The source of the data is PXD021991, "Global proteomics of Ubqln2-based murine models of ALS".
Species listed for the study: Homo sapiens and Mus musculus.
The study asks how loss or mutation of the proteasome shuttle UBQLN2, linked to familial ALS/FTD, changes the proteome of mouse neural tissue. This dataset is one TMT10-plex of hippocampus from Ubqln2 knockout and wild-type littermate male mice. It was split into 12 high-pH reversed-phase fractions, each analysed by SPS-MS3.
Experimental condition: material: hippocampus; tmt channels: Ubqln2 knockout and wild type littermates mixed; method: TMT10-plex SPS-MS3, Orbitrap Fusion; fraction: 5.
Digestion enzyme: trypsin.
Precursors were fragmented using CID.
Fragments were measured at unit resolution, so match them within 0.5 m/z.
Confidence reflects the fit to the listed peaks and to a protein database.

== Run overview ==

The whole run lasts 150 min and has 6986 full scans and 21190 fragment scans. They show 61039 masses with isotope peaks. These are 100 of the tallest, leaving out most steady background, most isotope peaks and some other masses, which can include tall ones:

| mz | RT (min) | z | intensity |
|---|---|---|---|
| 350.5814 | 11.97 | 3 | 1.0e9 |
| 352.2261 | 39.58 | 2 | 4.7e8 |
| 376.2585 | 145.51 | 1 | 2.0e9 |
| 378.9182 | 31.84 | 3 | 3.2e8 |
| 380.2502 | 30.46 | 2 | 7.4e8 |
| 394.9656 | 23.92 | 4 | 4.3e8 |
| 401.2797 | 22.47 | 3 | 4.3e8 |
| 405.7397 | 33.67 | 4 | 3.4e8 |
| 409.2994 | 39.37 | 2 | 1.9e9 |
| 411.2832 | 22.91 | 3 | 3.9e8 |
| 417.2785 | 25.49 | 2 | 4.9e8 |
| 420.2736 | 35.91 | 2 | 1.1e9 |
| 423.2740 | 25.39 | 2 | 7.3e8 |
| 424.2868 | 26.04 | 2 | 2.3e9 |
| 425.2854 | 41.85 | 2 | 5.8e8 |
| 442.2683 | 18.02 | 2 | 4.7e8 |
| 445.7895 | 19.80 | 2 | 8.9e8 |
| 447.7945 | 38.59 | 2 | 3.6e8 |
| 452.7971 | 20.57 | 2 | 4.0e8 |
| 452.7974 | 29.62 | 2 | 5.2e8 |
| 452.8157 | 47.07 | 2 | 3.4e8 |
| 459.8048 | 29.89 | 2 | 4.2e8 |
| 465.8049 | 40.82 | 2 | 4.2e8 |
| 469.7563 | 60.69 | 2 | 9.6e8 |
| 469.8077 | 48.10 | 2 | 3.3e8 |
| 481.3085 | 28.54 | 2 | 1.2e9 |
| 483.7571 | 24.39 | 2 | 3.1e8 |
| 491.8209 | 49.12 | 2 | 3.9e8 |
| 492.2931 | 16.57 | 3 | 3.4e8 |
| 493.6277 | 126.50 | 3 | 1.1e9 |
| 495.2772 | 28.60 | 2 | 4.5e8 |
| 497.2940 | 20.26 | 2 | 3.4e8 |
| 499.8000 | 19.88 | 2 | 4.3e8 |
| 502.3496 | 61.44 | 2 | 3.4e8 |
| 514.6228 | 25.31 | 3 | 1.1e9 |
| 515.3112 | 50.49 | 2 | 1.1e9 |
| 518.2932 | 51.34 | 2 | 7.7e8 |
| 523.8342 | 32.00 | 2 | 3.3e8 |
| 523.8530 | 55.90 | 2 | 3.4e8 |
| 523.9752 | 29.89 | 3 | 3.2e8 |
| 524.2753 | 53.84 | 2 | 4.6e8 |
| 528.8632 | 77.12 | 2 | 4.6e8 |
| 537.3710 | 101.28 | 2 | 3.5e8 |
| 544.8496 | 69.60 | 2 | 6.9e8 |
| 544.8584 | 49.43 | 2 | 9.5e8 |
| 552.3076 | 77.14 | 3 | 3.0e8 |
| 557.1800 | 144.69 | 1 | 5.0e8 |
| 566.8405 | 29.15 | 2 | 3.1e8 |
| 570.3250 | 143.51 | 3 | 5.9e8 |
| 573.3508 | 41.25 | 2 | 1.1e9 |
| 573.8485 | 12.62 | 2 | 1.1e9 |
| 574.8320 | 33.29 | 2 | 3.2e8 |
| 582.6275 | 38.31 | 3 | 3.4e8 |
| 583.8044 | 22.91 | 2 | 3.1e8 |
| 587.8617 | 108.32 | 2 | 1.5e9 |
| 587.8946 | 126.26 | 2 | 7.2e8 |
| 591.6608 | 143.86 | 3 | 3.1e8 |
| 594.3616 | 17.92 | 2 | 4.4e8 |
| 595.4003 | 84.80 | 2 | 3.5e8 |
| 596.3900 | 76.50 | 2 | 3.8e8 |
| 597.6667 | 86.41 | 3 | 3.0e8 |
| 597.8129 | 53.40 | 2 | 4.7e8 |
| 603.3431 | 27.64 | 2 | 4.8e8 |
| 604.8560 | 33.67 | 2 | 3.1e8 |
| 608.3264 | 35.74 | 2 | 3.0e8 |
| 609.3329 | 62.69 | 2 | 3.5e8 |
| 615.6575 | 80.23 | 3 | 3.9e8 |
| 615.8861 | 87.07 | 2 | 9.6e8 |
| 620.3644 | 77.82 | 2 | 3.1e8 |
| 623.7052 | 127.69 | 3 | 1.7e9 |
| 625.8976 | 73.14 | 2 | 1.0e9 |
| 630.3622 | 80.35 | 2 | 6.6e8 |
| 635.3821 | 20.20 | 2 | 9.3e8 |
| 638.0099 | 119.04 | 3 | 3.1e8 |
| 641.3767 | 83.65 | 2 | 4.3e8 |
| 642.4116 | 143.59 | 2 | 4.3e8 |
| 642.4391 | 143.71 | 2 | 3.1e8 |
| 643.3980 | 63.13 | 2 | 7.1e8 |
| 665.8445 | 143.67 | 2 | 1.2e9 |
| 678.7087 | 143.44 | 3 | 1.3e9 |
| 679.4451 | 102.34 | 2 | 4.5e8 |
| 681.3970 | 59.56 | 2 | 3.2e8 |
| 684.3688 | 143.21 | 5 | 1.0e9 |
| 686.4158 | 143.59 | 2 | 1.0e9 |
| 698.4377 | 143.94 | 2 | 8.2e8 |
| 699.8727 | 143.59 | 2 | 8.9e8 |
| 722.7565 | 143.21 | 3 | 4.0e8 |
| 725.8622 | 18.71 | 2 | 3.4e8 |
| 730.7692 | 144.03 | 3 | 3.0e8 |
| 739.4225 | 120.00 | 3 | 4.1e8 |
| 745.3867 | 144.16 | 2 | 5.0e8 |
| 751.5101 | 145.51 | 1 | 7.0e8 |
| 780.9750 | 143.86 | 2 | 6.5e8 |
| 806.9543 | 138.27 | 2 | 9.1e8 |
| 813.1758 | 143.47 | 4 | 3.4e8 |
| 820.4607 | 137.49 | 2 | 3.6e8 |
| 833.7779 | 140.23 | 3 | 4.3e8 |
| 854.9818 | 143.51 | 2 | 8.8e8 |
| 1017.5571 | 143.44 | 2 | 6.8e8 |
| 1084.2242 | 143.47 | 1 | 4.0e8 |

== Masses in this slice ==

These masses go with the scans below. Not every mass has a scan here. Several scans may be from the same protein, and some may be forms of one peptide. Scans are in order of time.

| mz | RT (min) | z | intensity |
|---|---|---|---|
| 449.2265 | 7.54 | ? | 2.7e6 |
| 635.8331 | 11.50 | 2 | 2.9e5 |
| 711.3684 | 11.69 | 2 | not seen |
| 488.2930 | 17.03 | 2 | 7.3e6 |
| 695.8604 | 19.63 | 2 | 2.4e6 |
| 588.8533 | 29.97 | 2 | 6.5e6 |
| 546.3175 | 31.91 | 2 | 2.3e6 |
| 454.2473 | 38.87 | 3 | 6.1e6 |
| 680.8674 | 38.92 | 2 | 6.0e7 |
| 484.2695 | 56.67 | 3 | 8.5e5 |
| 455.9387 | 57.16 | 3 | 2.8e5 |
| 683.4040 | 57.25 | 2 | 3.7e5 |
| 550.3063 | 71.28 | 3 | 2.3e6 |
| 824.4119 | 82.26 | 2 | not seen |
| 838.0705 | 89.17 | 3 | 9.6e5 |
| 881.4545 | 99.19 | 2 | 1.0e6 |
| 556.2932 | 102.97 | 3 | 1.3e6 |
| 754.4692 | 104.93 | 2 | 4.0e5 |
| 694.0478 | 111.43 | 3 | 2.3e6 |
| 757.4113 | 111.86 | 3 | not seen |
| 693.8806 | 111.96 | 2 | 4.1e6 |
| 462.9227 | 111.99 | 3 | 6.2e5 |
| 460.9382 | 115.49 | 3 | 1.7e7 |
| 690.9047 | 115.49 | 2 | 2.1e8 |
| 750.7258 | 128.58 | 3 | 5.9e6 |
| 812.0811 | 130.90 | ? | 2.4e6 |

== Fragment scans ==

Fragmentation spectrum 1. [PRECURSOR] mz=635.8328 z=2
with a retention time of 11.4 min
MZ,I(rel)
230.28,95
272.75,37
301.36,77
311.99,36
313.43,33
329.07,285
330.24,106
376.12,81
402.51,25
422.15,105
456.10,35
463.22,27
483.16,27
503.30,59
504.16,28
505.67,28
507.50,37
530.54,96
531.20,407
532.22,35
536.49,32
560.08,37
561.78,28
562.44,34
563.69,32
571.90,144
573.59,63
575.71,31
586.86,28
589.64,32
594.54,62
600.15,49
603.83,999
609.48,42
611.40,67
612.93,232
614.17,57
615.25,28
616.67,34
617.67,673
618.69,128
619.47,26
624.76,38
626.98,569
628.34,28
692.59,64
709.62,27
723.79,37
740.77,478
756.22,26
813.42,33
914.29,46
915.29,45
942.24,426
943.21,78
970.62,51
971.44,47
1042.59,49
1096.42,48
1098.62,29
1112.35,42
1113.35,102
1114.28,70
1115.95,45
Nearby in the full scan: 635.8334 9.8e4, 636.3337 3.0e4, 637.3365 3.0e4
Explained peaks:
- 329.07: y3 +PGR
- 531.20: b3 +(tmt)-ATE
- 628.34: b4 +P
- 756.22: b5 +Q
- 813.42: b6 +G
- 942.24: b7 +E
- 1096.42: b9 +PG
- 311.99: y3-NH3
- 503.30: a3
- 626.98: parent-H2O++
- 532.22: b3 13C
- 943.21: b7 13C
Best hit: (tmt)-ATEPQGEPGR
Confidence: 98%
From: Rab11 family-interacting protein 5 (Rab11fip5, Q6ZQ33)

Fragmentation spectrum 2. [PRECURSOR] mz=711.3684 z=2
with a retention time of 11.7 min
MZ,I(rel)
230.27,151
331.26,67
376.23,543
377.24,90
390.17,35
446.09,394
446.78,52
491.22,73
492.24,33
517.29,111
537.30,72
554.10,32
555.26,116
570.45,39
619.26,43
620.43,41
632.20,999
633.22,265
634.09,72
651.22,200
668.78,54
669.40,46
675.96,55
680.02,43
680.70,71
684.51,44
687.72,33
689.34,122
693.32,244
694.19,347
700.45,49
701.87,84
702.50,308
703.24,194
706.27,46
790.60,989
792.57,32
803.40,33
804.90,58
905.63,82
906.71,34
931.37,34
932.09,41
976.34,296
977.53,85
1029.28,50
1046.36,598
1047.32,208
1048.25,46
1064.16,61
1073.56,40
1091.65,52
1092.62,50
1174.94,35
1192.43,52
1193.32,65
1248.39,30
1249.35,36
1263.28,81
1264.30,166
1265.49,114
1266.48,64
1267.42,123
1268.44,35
Explained peaks:
- 376.23: y1 +K(tmt)
- 491.22: y2 +D
- 619.26: y3 +Q
- 790.60: y5 +GN
- 905.63: y6 +D
- 976.34: y7 +A
- 1091.65: y8 +D
- 331.26: b1 +(tmt)-T
- 446.09: b2 +D
- 517.29: b3 +A
- 632.20: b4 +D
- 689.34: b5 +G
- 803.40: b6 +N
- 931.37: b7 +Q
- 1046.36: b8 +D
- 1073.56: y8-H2O
- 1029.28: b8-NH3
- 702.50: parent-H2O++
- 703.24: parent-NH3++
- 377.24: y1 13C
- 633.22: b4 13C
- 906.71: y6 13C
- 977.53: y7 13C
- 1047.32: b8 13C
Best hit: (tmt)-TDADGNQDK(tmt)
Confidence: 99%
From: Isoform 2 of Nuclear receptor coactivator 1 (Ncoa1, P70365-2)

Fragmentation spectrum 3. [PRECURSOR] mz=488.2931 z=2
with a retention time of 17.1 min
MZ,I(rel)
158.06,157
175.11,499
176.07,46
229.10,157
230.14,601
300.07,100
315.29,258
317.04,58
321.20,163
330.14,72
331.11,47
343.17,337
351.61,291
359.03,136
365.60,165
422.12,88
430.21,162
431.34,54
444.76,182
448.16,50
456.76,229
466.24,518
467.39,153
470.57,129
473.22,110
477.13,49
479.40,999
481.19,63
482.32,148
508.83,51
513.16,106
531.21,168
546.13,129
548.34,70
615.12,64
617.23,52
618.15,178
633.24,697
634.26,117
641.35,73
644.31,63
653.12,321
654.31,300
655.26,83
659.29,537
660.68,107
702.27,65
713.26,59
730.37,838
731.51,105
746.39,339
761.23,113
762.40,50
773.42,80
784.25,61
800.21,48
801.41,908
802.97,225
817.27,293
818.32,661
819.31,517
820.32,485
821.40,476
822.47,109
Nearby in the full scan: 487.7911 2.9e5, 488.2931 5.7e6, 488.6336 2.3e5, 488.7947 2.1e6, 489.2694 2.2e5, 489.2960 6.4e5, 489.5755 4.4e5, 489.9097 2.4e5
Explained peaks:
- 175.11: y1 +R
- 546.13: y5
- 633.24: y6 +S
- 343.17: b1 +(tmt)-L
- 430.21: b2 +S
- 531.21: b3 +T
- 659.29: b4 +Q
- 730.37: b5 +A
- 801.41: b6 +A
- 158.06: y1-NH3
- 229.10: y2-NH3
- 300.07: y3-NH3
- 513.16: b3-H2O
- 641.35: b4-H2O
- 713.26: b5-NH3
- 315.29: a1
- 702.27: a5
- 773.42: a6
- 479.40: parent-H2O++
- 431.34: b2 13C
- 634.26: y6 13C
- 731.51: b5 13C
Best hit: (tmt)-LSTQAAR
Confidence: 99%
From: LysM and putative peptidoglycan-binding domain-containing protein 2 (Lysmd2, G3X915)

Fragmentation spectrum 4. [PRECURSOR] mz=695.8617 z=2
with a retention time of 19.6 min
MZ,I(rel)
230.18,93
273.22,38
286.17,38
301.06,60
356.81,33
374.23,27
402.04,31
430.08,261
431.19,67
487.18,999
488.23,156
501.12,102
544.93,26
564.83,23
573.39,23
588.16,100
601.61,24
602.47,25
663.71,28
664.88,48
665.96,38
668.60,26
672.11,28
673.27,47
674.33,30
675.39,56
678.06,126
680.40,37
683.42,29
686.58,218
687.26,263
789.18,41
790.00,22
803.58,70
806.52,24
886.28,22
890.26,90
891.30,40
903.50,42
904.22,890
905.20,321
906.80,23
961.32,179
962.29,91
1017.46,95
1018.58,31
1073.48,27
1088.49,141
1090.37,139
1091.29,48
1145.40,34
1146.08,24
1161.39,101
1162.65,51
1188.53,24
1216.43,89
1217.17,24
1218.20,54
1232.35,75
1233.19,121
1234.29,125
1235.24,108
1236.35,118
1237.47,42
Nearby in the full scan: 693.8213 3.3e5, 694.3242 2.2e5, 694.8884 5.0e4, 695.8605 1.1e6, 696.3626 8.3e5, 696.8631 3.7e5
Explained peaks:
- 487.18: y5
- 890.26: y9
- 961.32: y10 +A
- 1090.37: y11 +E
- 301.06: b1 +(tmt)-A
- 430.08: b2 +E
- 501.12: b3 +A
- 588.16: b4 +S
- 789.18: b6 +SN
- 904.22: b7 +D
- 1017.46: b8 +I
- 1088.49: b9 +A
- 1145.40: b10 +G
- 1216.43: b11 +A
- 886.28: b7-H2O
- 273.22: a1
- 1188.53: a11
- 686.58: parent-H2O++
- 431.19: b2 13C
- 488.23: y5 13C
- 790.00: b6 13C
- 891.30: y9 13C
- 905.20: b7 13C
- 962.29: y10 13C
- 1018.58: b8 13C
- 1091.29: y11 13C
Best hit: (tmt)-AEASSNDIAGAR
Confidence: 99%
From: Protein capicua homolog (Cic, Q924A2)

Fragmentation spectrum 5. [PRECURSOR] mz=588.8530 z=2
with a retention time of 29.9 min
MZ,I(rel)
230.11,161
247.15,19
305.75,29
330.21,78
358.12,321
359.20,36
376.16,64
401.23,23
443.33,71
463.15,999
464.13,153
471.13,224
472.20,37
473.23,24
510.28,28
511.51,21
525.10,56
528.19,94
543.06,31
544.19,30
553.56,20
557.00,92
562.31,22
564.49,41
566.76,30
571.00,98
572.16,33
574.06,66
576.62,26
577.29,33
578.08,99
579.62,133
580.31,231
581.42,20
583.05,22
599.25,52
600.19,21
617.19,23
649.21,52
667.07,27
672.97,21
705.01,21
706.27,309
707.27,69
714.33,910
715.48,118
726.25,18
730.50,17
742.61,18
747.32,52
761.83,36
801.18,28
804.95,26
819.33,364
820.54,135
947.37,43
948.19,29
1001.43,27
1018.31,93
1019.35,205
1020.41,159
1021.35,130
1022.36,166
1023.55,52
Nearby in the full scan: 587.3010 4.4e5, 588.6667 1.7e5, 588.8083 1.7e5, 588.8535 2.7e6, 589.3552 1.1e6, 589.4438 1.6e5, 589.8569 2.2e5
Explained peaks:
- 376.16: y1 +K(tmt)
- 463.15: y2 +S
- 578.08: y3 +D
- 649.21: y4 +A
- 706.27: y5 +G
- 819.33: y6 +L
- 358.12: b1 +(tmt)-Q
- 471.13: b2 +L
- 528.19: b3 +G
- 599.25: b4 +A
- 714.33: b5 +D
- 510.28: b3-H2O
- 330.21: a1
- 443.33: a2
- 579.62: parent-H2O++
- 464.13: y2 13C
- 472.20: b2 13C
- 600.19: b4 13C
- 707.27: y5 13C
- 715.48: b5 13C
Best hit: (tmt)-QLGADSK(tmt)
Confidence: 99%
From: G protein-regulated inducer of neurite outgrowth 3 (Gprin3, Q8BWS5)

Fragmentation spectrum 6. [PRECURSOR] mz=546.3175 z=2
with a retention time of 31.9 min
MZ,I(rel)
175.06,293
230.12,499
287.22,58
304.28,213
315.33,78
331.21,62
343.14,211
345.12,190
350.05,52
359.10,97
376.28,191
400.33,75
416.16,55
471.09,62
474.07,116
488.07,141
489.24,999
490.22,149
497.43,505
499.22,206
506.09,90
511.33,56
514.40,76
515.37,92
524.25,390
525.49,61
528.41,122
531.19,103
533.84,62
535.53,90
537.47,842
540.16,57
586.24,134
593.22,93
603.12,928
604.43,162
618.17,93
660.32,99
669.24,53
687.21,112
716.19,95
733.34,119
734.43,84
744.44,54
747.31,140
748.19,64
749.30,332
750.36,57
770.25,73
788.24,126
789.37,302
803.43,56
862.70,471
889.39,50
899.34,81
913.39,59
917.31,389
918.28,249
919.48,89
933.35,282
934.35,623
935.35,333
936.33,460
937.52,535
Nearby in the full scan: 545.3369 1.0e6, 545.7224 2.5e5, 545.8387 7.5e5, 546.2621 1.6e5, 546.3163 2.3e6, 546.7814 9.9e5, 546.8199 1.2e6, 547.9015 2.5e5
Explained peaks:
- 175.06: y1 +R
- 506.09: y4 +TTE
- 593.22: y5 +S
- 749.30: y7 +GV
- 343.14: b1 +(tmt)-L
- 400.33: b2 +G
- 499.22: b3 +V
- 586.24: b4 +S
- 687.21: b5 +T
- 917.31: b7 +TE
- 669.24: b5-H2O
- 770.25: b6-H2O
- 899.34: b7-H2O
- 889.39: a7
- 537.47: parent-H2O++
- 750.36: y7 13C
- 918.28: b7 13C
Best hit: (tmt)-LGVSTTER
Confidence: 99%
From: Methionine--tRNA ligase, mitochondrial (Mars2, Q499X9)

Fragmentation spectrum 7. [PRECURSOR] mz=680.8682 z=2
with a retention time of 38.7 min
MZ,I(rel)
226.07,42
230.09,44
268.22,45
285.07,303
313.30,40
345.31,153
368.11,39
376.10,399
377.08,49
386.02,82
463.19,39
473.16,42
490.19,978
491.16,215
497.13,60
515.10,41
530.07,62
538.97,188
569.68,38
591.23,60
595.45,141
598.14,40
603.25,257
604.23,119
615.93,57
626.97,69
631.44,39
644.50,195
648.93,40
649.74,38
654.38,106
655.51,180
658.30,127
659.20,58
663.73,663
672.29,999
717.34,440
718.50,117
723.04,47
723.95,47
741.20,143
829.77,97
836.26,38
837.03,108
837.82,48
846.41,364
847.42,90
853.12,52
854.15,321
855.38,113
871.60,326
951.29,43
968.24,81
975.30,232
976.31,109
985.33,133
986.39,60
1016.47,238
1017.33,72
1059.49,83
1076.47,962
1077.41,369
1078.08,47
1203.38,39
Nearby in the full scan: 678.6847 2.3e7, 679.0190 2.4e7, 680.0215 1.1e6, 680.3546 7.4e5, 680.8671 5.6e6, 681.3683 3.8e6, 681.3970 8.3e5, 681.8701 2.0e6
Explained peaks:
- 376.10: y1 +K(tmt)
- 490.19: y2 +N
- 603.25: y3 +L
- 717.34: y4 +N
- 846.41: y5 +E
- 975.30: y6 +E
- 1076.47: y7 +T
- 538.97: y7++
- 595.45: y8++ +I
- 285.07: b3 +NGI
- 386.02: b4 +T
- 515.10: b5 +E
- 985.33: b9
- 473.16: y2-NH3
- 1059.49: y7-NH3
- 368.11: b4-H2O
- 497.13: b5-H2O
- 741.20: b7-NH3
- 968.24: b9-NH3
- 377.08: y1 13C
- 491.16: y2 13C
- 604.23: y3 13C
- 718.50: y4 13C
- 847.42: y5 13C
- 976.31: y6 13C
- 986.39: b9 13C
- 1077.41: y7 13C
Best hit: NGITEENLNK(tmt)
Confidence: 99%
From: Syntaxin-binding protein 1 (Stxbp1, O08599)

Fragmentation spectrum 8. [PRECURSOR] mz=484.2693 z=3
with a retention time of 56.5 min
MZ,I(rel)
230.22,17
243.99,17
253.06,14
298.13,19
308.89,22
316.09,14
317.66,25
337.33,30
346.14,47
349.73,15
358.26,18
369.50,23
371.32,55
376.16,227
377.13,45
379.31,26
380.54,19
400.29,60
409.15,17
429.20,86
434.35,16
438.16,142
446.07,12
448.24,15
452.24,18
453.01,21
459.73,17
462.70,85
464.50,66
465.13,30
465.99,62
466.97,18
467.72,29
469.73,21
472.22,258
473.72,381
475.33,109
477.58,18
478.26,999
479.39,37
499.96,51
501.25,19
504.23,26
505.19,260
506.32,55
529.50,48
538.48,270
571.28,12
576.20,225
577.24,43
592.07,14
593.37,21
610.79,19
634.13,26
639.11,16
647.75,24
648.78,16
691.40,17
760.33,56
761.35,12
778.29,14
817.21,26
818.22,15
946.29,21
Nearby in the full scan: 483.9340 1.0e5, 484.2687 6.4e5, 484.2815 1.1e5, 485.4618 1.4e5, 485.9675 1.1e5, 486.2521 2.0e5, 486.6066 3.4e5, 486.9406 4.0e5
Explained peaks:
- 376.16: y1 +K(tmt)
- 634.13: y3 +EE
- 317.66: y3++
- 346.14: y4++ +G
- 438.16: y6++ +PS
- 576.20: b3 +(tmt)-FQA
- 760.33: b5 +PS
- 817.21: b6 +G
- 538.48: b8++ +EE
- 429.20: y6-H2O++
- 473.72: y7++ or b7++
- 505.19: y2 or b2
- 478.26: parent-H2O+++
- 577.24: b3 13C
- 761.35: b5 13C
- 818.22: b6 13C
Best hit: (tmt)-FQAPSGEEK(tmt)
Confidence: 99%
From: Pleckstrin homology domain-containing family O member 2 (Plekho2, Q8K124)

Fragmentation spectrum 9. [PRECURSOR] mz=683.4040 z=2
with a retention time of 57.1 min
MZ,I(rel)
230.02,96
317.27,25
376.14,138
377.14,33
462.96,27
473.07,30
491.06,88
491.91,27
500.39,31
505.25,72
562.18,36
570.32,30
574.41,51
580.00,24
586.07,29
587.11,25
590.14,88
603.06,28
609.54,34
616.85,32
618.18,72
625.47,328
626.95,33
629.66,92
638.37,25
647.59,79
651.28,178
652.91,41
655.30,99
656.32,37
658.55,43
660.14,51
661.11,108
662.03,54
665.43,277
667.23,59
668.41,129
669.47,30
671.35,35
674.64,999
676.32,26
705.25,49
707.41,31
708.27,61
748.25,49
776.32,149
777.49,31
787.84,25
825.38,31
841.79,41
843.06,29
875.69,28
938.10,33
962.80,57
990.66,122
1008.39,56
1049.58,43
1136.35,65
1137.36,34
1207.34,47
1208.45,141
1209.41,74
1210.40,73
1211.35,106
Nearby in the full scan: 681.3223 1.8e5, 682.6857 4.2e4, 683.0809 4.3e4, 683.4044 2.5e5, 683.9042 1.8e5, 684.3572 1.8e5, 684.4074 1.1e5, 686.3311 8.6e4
Explained peaks:
- 505.25: y2 +EK(tmt)
- 618.18: y3 +L
- 705.25: y4 +S
- 776.32: y5 +A
- 1049.58: y8 +SSV
- 491.06: b3 +(tmt)-SSS
- 590.14: b4 +V
- 661.11: b5 +A
- 748.25: b6 +S
- 990.66: b8 +LE
- 473.07: b3-H2O
- 562.18: a4
- 376.14: y1 or a2
- 674.64: parent-H2O++
- 491.91: b3 13C
- 662.03: b5 13C
- 777.49: y5 13C
Best hit: (tmt)-SSSVASLEK(tmt)
Confidence: 99%
From: Protein capicua homolog (Cic, Q924A2)

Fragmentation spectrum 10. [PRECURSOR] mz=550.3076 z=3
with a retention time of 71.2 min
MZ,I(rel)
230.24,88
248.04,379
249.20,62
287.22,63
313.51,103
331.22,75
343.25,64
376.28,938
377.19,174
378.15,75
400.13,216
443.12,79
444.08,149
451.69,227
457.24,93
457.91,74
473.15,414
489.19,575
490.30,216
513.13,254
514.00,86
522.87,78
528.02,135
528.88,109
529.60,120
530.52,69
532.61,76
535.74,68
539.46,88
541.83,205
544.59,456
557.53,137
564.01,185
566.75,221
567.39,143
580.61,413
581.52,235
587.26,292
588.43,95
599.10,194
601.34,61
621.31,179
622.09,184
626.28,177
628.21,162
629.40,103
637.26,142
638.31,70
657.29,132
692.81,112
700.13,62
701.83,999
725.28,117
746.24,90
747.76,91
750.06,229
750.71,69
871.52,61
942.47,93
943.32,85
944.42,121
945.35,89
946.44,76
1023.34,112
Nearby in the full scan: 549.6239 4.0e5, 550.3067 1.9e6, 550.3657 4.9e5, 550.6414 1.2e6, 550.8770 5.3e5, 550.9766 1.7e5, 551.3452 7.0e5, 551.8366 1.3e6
Explained peaks: nothing assigned
Best hit: unidentified

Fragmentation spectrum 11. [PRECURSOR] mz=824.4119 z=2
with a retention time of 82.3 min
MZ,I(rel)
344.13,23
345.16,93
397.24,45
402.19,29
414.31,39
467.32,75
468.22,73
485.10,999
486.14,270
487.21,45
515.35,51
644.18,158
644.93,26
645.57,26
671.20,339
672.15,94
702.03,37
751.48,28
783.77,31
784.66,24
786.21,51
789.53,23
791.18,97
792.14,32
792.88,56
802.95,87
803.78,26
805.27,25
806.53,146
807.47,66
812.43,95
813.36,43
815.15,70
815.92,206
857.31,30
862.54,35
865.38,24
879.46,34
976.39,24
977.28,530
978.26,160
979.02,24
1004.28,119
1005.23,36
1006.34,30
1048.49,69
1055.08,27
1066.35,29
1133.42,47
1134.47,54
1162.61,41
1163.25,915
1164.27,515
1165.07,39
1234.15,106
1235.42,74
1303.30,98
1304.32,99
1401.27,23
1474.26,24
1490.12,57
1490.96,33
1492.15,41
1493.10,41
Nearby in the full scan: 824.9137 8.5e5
Explained peaks:
- 485.10: y5
- 671.20: y7 +AD
- 786.21: y8 +D
- 857.31: y9 +A
- 1004.28: y10 +F
- 1133.42: y11 +E
- 1303.30: y13 +GL
- 345.16: b1 +(tmt)-D
- 402.19: b2 +G
- 644.18: b4 +LE
- 791.18: b5 +F
- 977.28: b7 +AD
- 1163.25: b9 +AD
- 486.14: y5 13C
- 672.15: y7 13C
- 792.14: b5 13C
- 978.26: b7 13C
- 1005.23: y10 13C
- 1164.27: b9 13C
- 1304.32: y13 13C
Best hit: (tmt)-DGLEFADADAPAAR
Confidence: 99%
From: OTU domain-containing protein 7A (Otud7a, Q8R554)

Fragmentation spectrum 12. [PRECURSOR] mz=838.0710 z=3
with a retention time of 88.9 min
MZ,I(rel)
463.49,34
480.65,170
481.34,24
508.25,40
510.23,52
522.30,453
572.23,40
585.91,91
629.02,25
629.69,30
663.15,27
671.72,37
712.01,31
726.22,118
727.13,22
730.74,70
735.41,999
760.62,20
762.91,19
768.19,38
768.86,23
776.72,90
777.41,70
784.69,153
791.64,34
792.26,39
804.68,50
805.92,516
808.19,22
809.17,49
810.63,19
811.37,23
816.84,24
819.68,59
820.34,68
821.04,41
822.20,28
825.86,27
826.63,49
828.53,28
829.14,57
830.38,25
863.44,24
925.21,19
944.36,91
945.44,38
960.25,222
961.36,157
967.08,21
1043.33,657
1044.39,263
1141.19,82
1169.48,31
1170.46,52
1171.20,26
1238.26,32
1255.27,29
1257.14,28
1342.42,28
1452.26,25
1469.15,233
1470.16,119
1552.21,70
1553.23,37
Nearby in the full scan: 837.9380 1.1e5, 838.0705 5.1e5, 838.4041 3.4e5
Explained peaks:
- 663.15: y6
- 792.26: y7 +E
- 863.44: y8 +A
- 960.25: y9 +P
- 480.65: y9++
- 1170.46: y11 +PI
- 585.91: y11++
- 735.41: y14++ +PDS
- 784.69: y15++ +V
- 572.23: b3 +(tmt)-DNL
- 944.36: b7
- 1043.33: b8 +V
- 522.30: b8++
- 1342.42: b11 +PDS
- 671.72: b11++
- 776.72: b13++ +PI
- 1141.19: b20++
- 1169.48: b21++ +G
- 726.22: b5-NH3 or y14-H2O++
- 945.44: b7 13C
- 961.36: y9 13C
- 1044.39: b8 13C
Best hit: (tmt)-DNLGNSNVPDSPIPAEC(cam)EAAGR
Confidence: 99%
From: Melanoma inhibitory activity protein 2 (Mia2, Q91ZV0)

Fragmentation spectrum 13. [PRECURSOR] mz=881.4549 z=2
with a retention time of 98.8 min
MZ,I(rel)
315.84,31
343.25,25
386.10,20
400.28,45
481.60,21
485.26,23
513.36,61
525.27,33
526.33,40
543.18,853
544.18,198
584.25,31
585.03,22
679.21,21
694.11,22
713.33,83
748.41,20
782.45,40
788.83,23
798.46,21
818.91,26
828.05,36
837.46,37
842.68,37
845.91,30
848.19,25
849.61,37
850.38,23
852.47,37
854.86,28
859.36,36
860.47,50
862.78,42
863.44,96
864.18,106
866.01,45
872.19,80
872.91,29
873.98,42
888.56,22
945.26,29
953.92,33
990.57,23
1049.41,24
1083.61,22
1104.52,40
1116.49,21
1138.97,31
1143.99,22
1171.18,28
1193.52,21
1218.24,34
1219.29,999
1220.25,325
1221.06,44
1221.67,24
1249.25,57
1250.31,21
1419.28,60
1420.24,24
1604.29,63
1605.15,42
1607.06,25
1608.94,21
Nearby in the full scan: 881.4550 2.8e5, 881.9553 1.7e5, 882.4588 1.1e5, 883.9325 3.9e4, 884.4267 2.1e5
Explained peaks:
- 543.18: y5
- 481.60: y9++
- 1049.41: y10 +S
- 343.25: b1 +(tmt)-L
- 400.28: b2 +G
- 513.36: b3 +I
- 584.25: b4 +A
- 713.33: b5 +E
- 1104.52: b9
- 1219.29: b10 +D
- 526.33: y5-NH3
- 945.26: y9-NH3
- 782.45: b6-H2O
- 485.26: a3
- 872.19: parent-H2O++
- 544.18: y5 13C
- 1220.25: b10 13C
Best hit: (tmt)-LGIAESGSC(cam)DPLGTR
Confidence: 99%
From: Protein shisa-9 (Shisa9, Q9CZN4)

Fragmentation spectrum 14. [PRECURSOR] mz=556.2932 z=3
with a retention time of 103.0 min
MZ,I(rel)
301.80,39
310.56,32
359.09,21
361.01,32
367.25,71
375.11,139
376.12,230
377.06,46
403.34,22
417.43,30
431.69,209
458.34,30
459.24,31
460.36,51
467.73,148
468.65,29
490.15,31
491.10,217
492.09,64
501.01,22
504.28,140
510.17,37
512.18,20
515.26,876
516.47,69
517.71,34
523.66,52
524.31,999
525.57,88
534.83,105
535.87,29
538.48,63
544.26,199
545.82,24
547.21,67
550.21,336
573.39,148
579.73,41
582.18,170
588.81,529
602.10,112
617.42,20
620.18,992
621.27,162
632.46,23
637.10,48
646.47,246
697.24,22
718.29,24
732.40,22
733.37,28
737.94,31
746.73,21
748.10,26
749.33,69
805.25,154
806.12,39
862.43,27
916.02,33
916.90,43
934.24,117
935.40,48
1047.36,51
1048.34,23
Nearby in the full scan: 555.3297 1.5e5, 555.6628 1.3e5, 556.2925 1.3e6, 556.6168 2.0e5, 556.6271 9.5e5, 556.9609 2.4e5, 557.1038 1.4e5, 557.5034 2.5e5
Explained peaks:
- 376.12: y1 +K(tmt)
- 491.10: y2 +D
- 620.18: y3 +E
- 733.37: y4 +I
- 718.29: b4
- 934.24: b6 +DT
- 467.73: b6++
- 1047.36: b7 +I
- 524.31: b7++
- 588.81: b8++ +E
- 646.47: b9++ +D
- 602.10: y3-H2O
- 515.26: b7-H2O++
- 550.21: parent-H2O+++
- 377.06: y1 13C
- 492.09: y2 13C
- 621.27: y3 13C
- 935.40: b6 13C
- 1048.34: b7 13C
Best hit: (tmt)-DIMEDTIEDK(tmt)
Confidence: 99%
From: Syntaxin-binding protein 1 (Stxbp1, O08599)

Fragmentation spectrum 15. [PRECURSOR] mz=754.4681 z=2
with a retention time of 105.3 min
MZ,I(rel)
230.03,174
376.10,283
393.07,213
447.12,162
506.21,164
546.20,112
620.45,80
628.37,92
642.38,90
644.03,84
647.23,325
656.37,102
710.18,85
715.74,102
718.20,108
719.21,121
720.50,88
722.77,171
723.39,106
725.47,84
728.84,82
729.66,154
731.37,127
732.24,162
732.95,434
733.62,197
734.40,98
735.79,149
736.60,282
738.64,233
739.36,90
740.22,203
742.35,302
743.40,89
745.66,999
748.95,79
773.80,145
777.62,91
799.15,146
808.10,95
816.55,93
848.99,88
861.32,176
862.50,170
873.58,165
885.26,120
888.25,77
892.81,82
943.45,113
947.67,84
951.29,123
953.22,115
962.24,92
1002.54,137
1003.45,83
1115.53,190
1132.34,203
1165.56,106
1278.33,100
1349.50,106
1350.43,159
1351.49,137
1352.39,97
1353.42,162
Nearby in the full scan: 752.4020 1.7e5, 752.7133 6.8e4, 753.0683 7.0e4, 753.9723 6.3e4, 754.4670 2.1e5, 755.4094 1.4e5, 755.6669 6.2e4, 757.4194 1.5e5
Explained peaks:
- 376.10: y1 +K(tmt)
- 447.12: y2 +A
- 546.20: y3 +V
- 647.23: y4 +T
- 888.25: y6 +QL
- 1002.54: y7 +N
- 1115.53: y8 +I
- 393.07: b1 +(tmt)-Y
- 506.21: b2 +I
- 861.32: b5 +NQL
- 742.35: y5-H2O
- 745.66: parent-H2O++
- 743.40: y5-H2O 13C
- 1003.45: y7 13C
Best hit: (tmt)-YINQLTVAK(tmt)
Confidence: 99%
From: Sorting nexin-25 (Snx25, Q3ZT31)

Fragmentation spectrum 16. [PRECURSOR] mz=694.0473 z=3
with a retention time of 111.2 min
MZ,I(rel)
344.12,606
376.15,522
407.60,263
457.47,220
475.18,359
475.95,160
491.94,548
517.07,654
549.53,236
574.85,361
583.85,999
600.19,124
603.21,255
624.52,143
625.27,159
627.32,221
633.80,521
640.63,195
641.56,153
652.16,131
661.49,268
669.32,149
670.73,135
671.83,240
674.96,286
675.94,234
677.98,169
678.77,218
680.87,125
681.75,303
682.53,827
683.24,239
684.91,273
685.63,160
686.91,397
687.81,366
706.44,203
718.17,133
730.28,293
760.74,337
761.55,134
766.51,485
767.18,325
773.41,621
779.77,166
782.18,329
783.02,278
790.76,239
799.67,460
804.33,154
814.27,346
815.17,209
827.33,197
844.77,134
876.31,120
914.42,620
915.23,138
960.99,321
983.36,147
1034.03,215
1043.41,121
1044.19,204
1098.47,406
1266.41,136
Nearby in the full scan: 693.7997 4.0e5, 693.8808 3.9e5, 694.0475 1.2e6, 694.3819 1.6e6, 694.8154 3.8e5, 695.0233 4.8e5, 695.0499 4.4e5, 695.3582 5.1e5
Explained peaks:
- 517.07: y5
- 814.27: y8 +PSL
- 407.60: y8++
- 491.94: y10++ +PA
- 583.85: y12++ +PS
- 627.32: y13++ +S
- 600.19: b4
- 827.33: b6 +LN
- 914.42: b7 +S
- 1098.47: b9 +PS
- 1266.41: b11 +PA
- 633.80: b11++
- 682.53: b12++ +P
- 782.18: b14++ +SL
- 773.41: b14-H2O++
- 815.17: y8 13C
- 915.23: b7 13C
Best hit: (tmt)-ADIALNSPSPAPSLPSASR
Confidence: 90%
From: Rab11 family-interacting protein 5 (Rab11fip5, Q6ZQ33)

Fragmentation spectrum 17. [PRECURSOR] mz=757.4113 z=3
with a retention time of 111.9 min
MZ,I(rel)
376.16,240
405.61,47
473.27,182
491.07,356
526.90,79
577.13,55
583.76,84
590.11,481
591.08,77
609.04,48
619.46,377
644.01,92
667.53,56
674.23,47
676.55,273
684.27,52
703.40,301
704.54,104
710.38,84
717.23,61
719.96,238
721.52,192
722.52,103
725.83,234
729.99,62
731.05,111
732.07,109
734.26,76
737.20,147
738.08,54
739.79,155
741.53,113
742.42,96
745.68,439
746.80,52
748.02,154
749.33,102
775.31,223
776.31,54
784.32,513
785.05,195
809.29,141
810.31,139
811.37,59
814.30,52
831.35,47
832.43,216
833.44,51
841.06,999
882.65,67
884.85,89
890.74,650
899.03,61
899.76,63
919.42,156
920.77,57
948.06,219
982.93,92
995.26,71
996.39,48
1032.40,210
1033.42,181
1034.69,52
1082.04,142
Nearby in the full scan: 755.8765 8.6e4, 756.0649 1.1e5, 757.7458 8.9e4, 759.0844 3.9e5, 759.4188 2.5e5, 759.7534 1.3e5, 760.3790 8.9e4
Explained peaks:
- 376.16: y1 +K(tmt)
- 491.07: y2 +D
- 590.11: y3 +V
- 703.40: y4 +I
- 832.43: y5 +E
- 919.42: y6 +S
- 1033.42: y7 +N
- 831.35: y13++
- 710.38: b4
- 809.29: b5 +V
- 583.76: b8++ +WGN
- 619.46: b9++ +A
- 676.55: b10++ +N
- 719.96: b11++ +S
- 784.32: b12++ +E
- 841.06: b13++ +I
- 890.74: b14++ +V
- 948.06: b15++ +D
- 814.30: y5-H2O
- 775.31: b12-H2O++
- 591.08: y3 13C
- 704.54: y4 13C
- 833.44: y5 13C
Best hit: (tmt)-EHLTVWGNANSEIVDK(tmt)
Confidence: 99%
From: Lysophospholipase D GDPD1 (Gdpd1, Q9CRY7)

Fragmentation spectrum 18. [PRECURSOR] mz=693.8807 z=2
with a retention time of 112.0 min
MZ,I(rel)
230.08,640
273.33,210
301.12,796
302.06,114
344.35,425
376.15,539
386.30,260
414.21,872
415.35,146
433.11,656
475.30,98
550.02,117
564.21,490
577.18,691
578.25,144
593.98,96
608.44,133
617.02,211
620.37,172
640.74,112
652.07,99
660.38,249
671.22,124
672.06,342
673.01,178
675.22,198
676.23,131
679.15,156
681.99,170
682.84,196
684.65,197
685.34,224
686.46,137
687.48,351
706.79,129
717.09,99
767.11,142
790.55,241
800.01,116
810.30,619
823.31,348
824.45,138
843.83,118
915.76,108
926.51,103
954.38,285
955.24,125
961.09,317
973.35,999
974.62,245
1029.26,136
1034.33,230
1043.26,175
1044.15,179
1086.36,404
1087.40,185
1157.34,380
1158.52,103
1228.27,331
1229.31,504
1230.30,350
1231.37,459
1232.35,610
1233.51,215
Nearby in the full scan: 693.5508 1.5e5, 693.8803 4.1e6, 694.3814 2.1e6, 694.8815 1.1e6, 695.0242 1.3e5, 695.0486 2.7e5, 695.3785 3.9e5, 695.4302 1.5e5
Explained peaks:
- 376.15: y1 +K(tmt)
- 433.11: y2 +G
- 564.21: y3 +M
- 810.30: y5 +DM
- 973.35: y6 +Y
- 1086.36: y7 +I
- 301.12: b1 +(tmt)-A
- 414.21: b2 +I
- 577.18: b3 +Y
- 823.31: b5 +DM
- 954.38: b6 +M
- 386.30: a2
- 684.65: parent-H2O++
- 415.35: b2 13C
- 578.25: b3 13C
- 824.45: b5 13C
- 955.24: b6 13C
- 1087.40: y7 13C
Best hit: (tmt)-AIYDMMGK(tmt)
Confidence: 98%
From: Kv channel-interacting protein 4 (Kcnip4, Q6PHZ8) (or a close relative)

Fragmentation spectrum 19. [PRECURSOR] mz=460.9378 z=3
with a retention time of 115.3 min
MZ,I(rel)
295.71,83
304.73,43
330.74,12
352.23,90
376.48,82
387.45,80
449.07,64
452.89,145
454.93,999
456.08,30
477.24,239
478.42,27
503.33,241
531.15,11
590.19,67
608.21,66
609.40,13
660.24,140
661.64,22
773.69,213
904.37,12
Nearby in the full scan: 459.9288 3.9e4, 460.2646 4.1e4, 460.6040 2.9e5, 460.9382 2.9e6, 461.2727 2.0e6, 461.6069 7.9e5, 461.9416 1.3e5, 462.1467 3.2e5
Explained peaks:
- 477.24: y2 +TK(tmt)
- 608.21: y3 +M
- 304.73: y3++
- 531.15: b3 +(tmt)-AVM
- 660.24: b4 +E
- 387.45: b5++ +I
- 904.37: b6 +M
- 452.89: b6++
- 590.19: y3-H2O
- 352.23: y4-H2O++
- 503.33: b7++ or a3
- 454.93: parent-H2O+++
- 478.42: y2 13C
- 609.40: y3 13C
Best hit: (tmt)-AVMEIMTK(tmt)
Confidence: 99%
From: Endophilin-A1 (Sh3gl2, Q62420)

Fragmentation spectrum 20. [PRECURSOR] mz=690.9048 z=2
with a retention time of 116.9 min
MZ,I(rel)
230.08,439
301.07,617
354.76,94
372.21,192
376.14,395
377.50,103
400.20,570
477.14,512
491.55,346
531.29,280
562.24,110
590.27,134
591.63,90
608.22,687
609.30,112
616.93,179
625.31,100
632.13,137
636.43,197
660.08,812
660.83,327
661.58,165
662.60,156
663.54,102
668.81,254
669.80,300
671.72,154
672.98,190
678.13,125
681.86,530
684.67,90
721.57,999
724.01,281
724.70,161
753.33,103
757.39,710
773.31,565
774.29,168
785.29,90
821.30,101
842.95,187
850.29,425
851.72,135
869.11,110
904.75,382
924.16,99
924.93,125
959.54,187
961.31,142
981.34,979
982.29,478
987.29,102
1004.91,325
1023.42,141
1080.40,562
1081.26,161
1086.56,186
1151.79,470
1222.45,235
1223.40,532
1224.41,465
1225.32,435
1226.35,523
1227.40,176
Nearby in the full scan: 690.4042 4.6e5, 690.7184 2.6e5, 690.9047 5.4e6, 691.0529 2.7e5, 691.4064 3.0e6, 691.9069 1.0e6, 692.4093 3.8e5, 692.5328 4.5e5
Same neutral mass as scan 19, in a different charge state, but 2 min later. Recurring here: that scan's b3, b4, y2 and y3.
Explained peaks:
- 376.14: y1 +K(tmt)
- 477.14: y2 +T
- 608.22: y3 +M
- 721.57: y4 +I
- 850.29: y5 +E
- 981.34: y6 +M
- 491.55: y6++
- 1080.40: y7 +V
- 301.07: b1 +(tmt)-A
- 400.20: b2 +V
- 531.29: b3 +M
- 660.08: b4 +E
- 773.31: b5 +I
- 590.27: y3-H2O
- 987.29: b7-H2O
- 372.21: a2
- 681.86: parent-H2O++
- 609.30: y3 13C
- 774.29: b5 13C
- 982.29: y6 13C
- 1081.26: y7 13C
Best hit: (tmt)-AVMEIMTK(tmt)
Confidence: 99%
From: Endophilin-A1 (Sh3gl2, Q62420)

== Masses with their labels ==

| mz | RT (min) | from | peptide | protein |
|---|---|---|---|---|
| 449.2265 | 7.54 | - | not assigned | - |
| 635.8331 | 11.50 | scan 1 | (tmt)-ATEPQGEPGR | Rab11fip5 |
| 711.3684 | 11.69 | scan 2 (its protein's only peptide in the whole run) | (tmt)-TDADGNQDK(tmt) | Ncoa1 (rests on one peptide) |
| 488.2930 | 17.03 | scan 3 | (tmt)-LSTQAAR | Lysmd2 |
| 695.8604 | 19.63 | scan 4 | (tmt)-AEASSNDIAGAR | Cic |
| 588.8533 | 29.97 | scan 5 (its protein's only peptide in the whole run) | (tmt)-QLGADSK(tmt) | Gprin3 (rests on one peptide) |
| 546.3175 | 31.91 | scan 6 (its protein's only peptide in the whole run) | (tmt)-LGVSTTER | Mars2 (rests on one peptide) |
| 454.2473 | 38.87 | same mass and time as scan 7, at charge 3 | NGITEENLNK(tmt) | Stxbp1 |
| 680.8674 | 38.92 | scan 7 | NGITEENLNK(tmt) | Stxbp1 |
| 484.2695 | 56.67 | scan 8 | (tmt)-FQAPSGEEK(tmt) | Plekho2 |
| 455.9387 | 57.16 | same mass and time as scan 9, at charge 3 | (tmt)-SSSVASLEK(tmt) | Cic |
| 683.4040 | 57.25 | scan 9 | (tmt)-SSSVASLEK(tmt) | Cic |
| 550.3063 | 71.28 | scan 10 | not assigned | - |
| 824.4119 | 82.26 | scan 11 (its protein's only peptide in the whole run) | (tmt)-DGLEFADADAPAAR | Otud7a (rests on one peptide) |
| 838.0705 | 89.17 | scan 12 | (tmt)-DNLGNSNVPDSPIPAEC(cam)EAAGR | Mia2 |
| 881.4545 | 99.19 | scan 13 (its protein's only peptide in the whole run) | (tmt)-LGIAESGSC(cam)DPLGTR | Shisa9 (rests on one peptide) |
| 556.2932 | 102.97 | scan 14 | (tmt)-DIMEDTIEDK(tmt) | Stxbp1 |
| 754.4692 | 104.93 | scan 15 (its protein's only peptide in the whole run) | (tmt)-YINQLTVAK(tmt) | Snx25 (rests on one peptide) |
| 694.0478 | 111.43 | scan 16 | (tmt)-ADIALNSPSPAPSLPSASR | Rab11fip5 |
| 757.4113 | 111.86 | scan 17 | (tmt)-EHLTVWGNANSEIVDK(tmt) | Gdpd1 |
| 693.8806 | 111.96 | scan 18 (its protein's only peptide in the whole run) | (tmt)-AIYDMMGK(tmt) | Kcnip4 (or a close relative) (rests on one peptide) |
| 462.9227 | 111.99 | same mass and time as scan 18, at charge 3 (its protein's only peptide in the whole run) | (tmt)-AIYDMMGK(tmt) | Kcnip4 (or a close relative) (rests on one peptide) |
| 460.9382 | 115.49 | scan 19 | (tmt)-AVMEIMTK(tmt) | Sh3gl2 |
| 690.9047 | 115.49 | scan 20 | (tmt)-AVMEIMTK(tmt) | Sh3gl2 |
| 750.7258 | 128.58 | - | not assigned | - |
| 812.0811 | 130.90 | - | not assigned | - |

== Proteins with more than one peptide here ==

- Scans 1 and 16: 2 peptides of Rab11 family-interacting protein 5 (Rab11fip5, Q6ZQ33). These scans cover residues 635-653 and 714-723 of its 1353 residues.
- Scans 4 and 9: 2 peptides of Protein capicua homolog (Cic, Q924A2). These scans cover residues 452-460 and 1601-1612 of its 2510 residues.
- Scans 7 and 14: 2 peptides of Syntaxin-binding protein 1 (Stxbp1, O08599). These scans cover residues 416-425 and 484-493 of its 594 residues.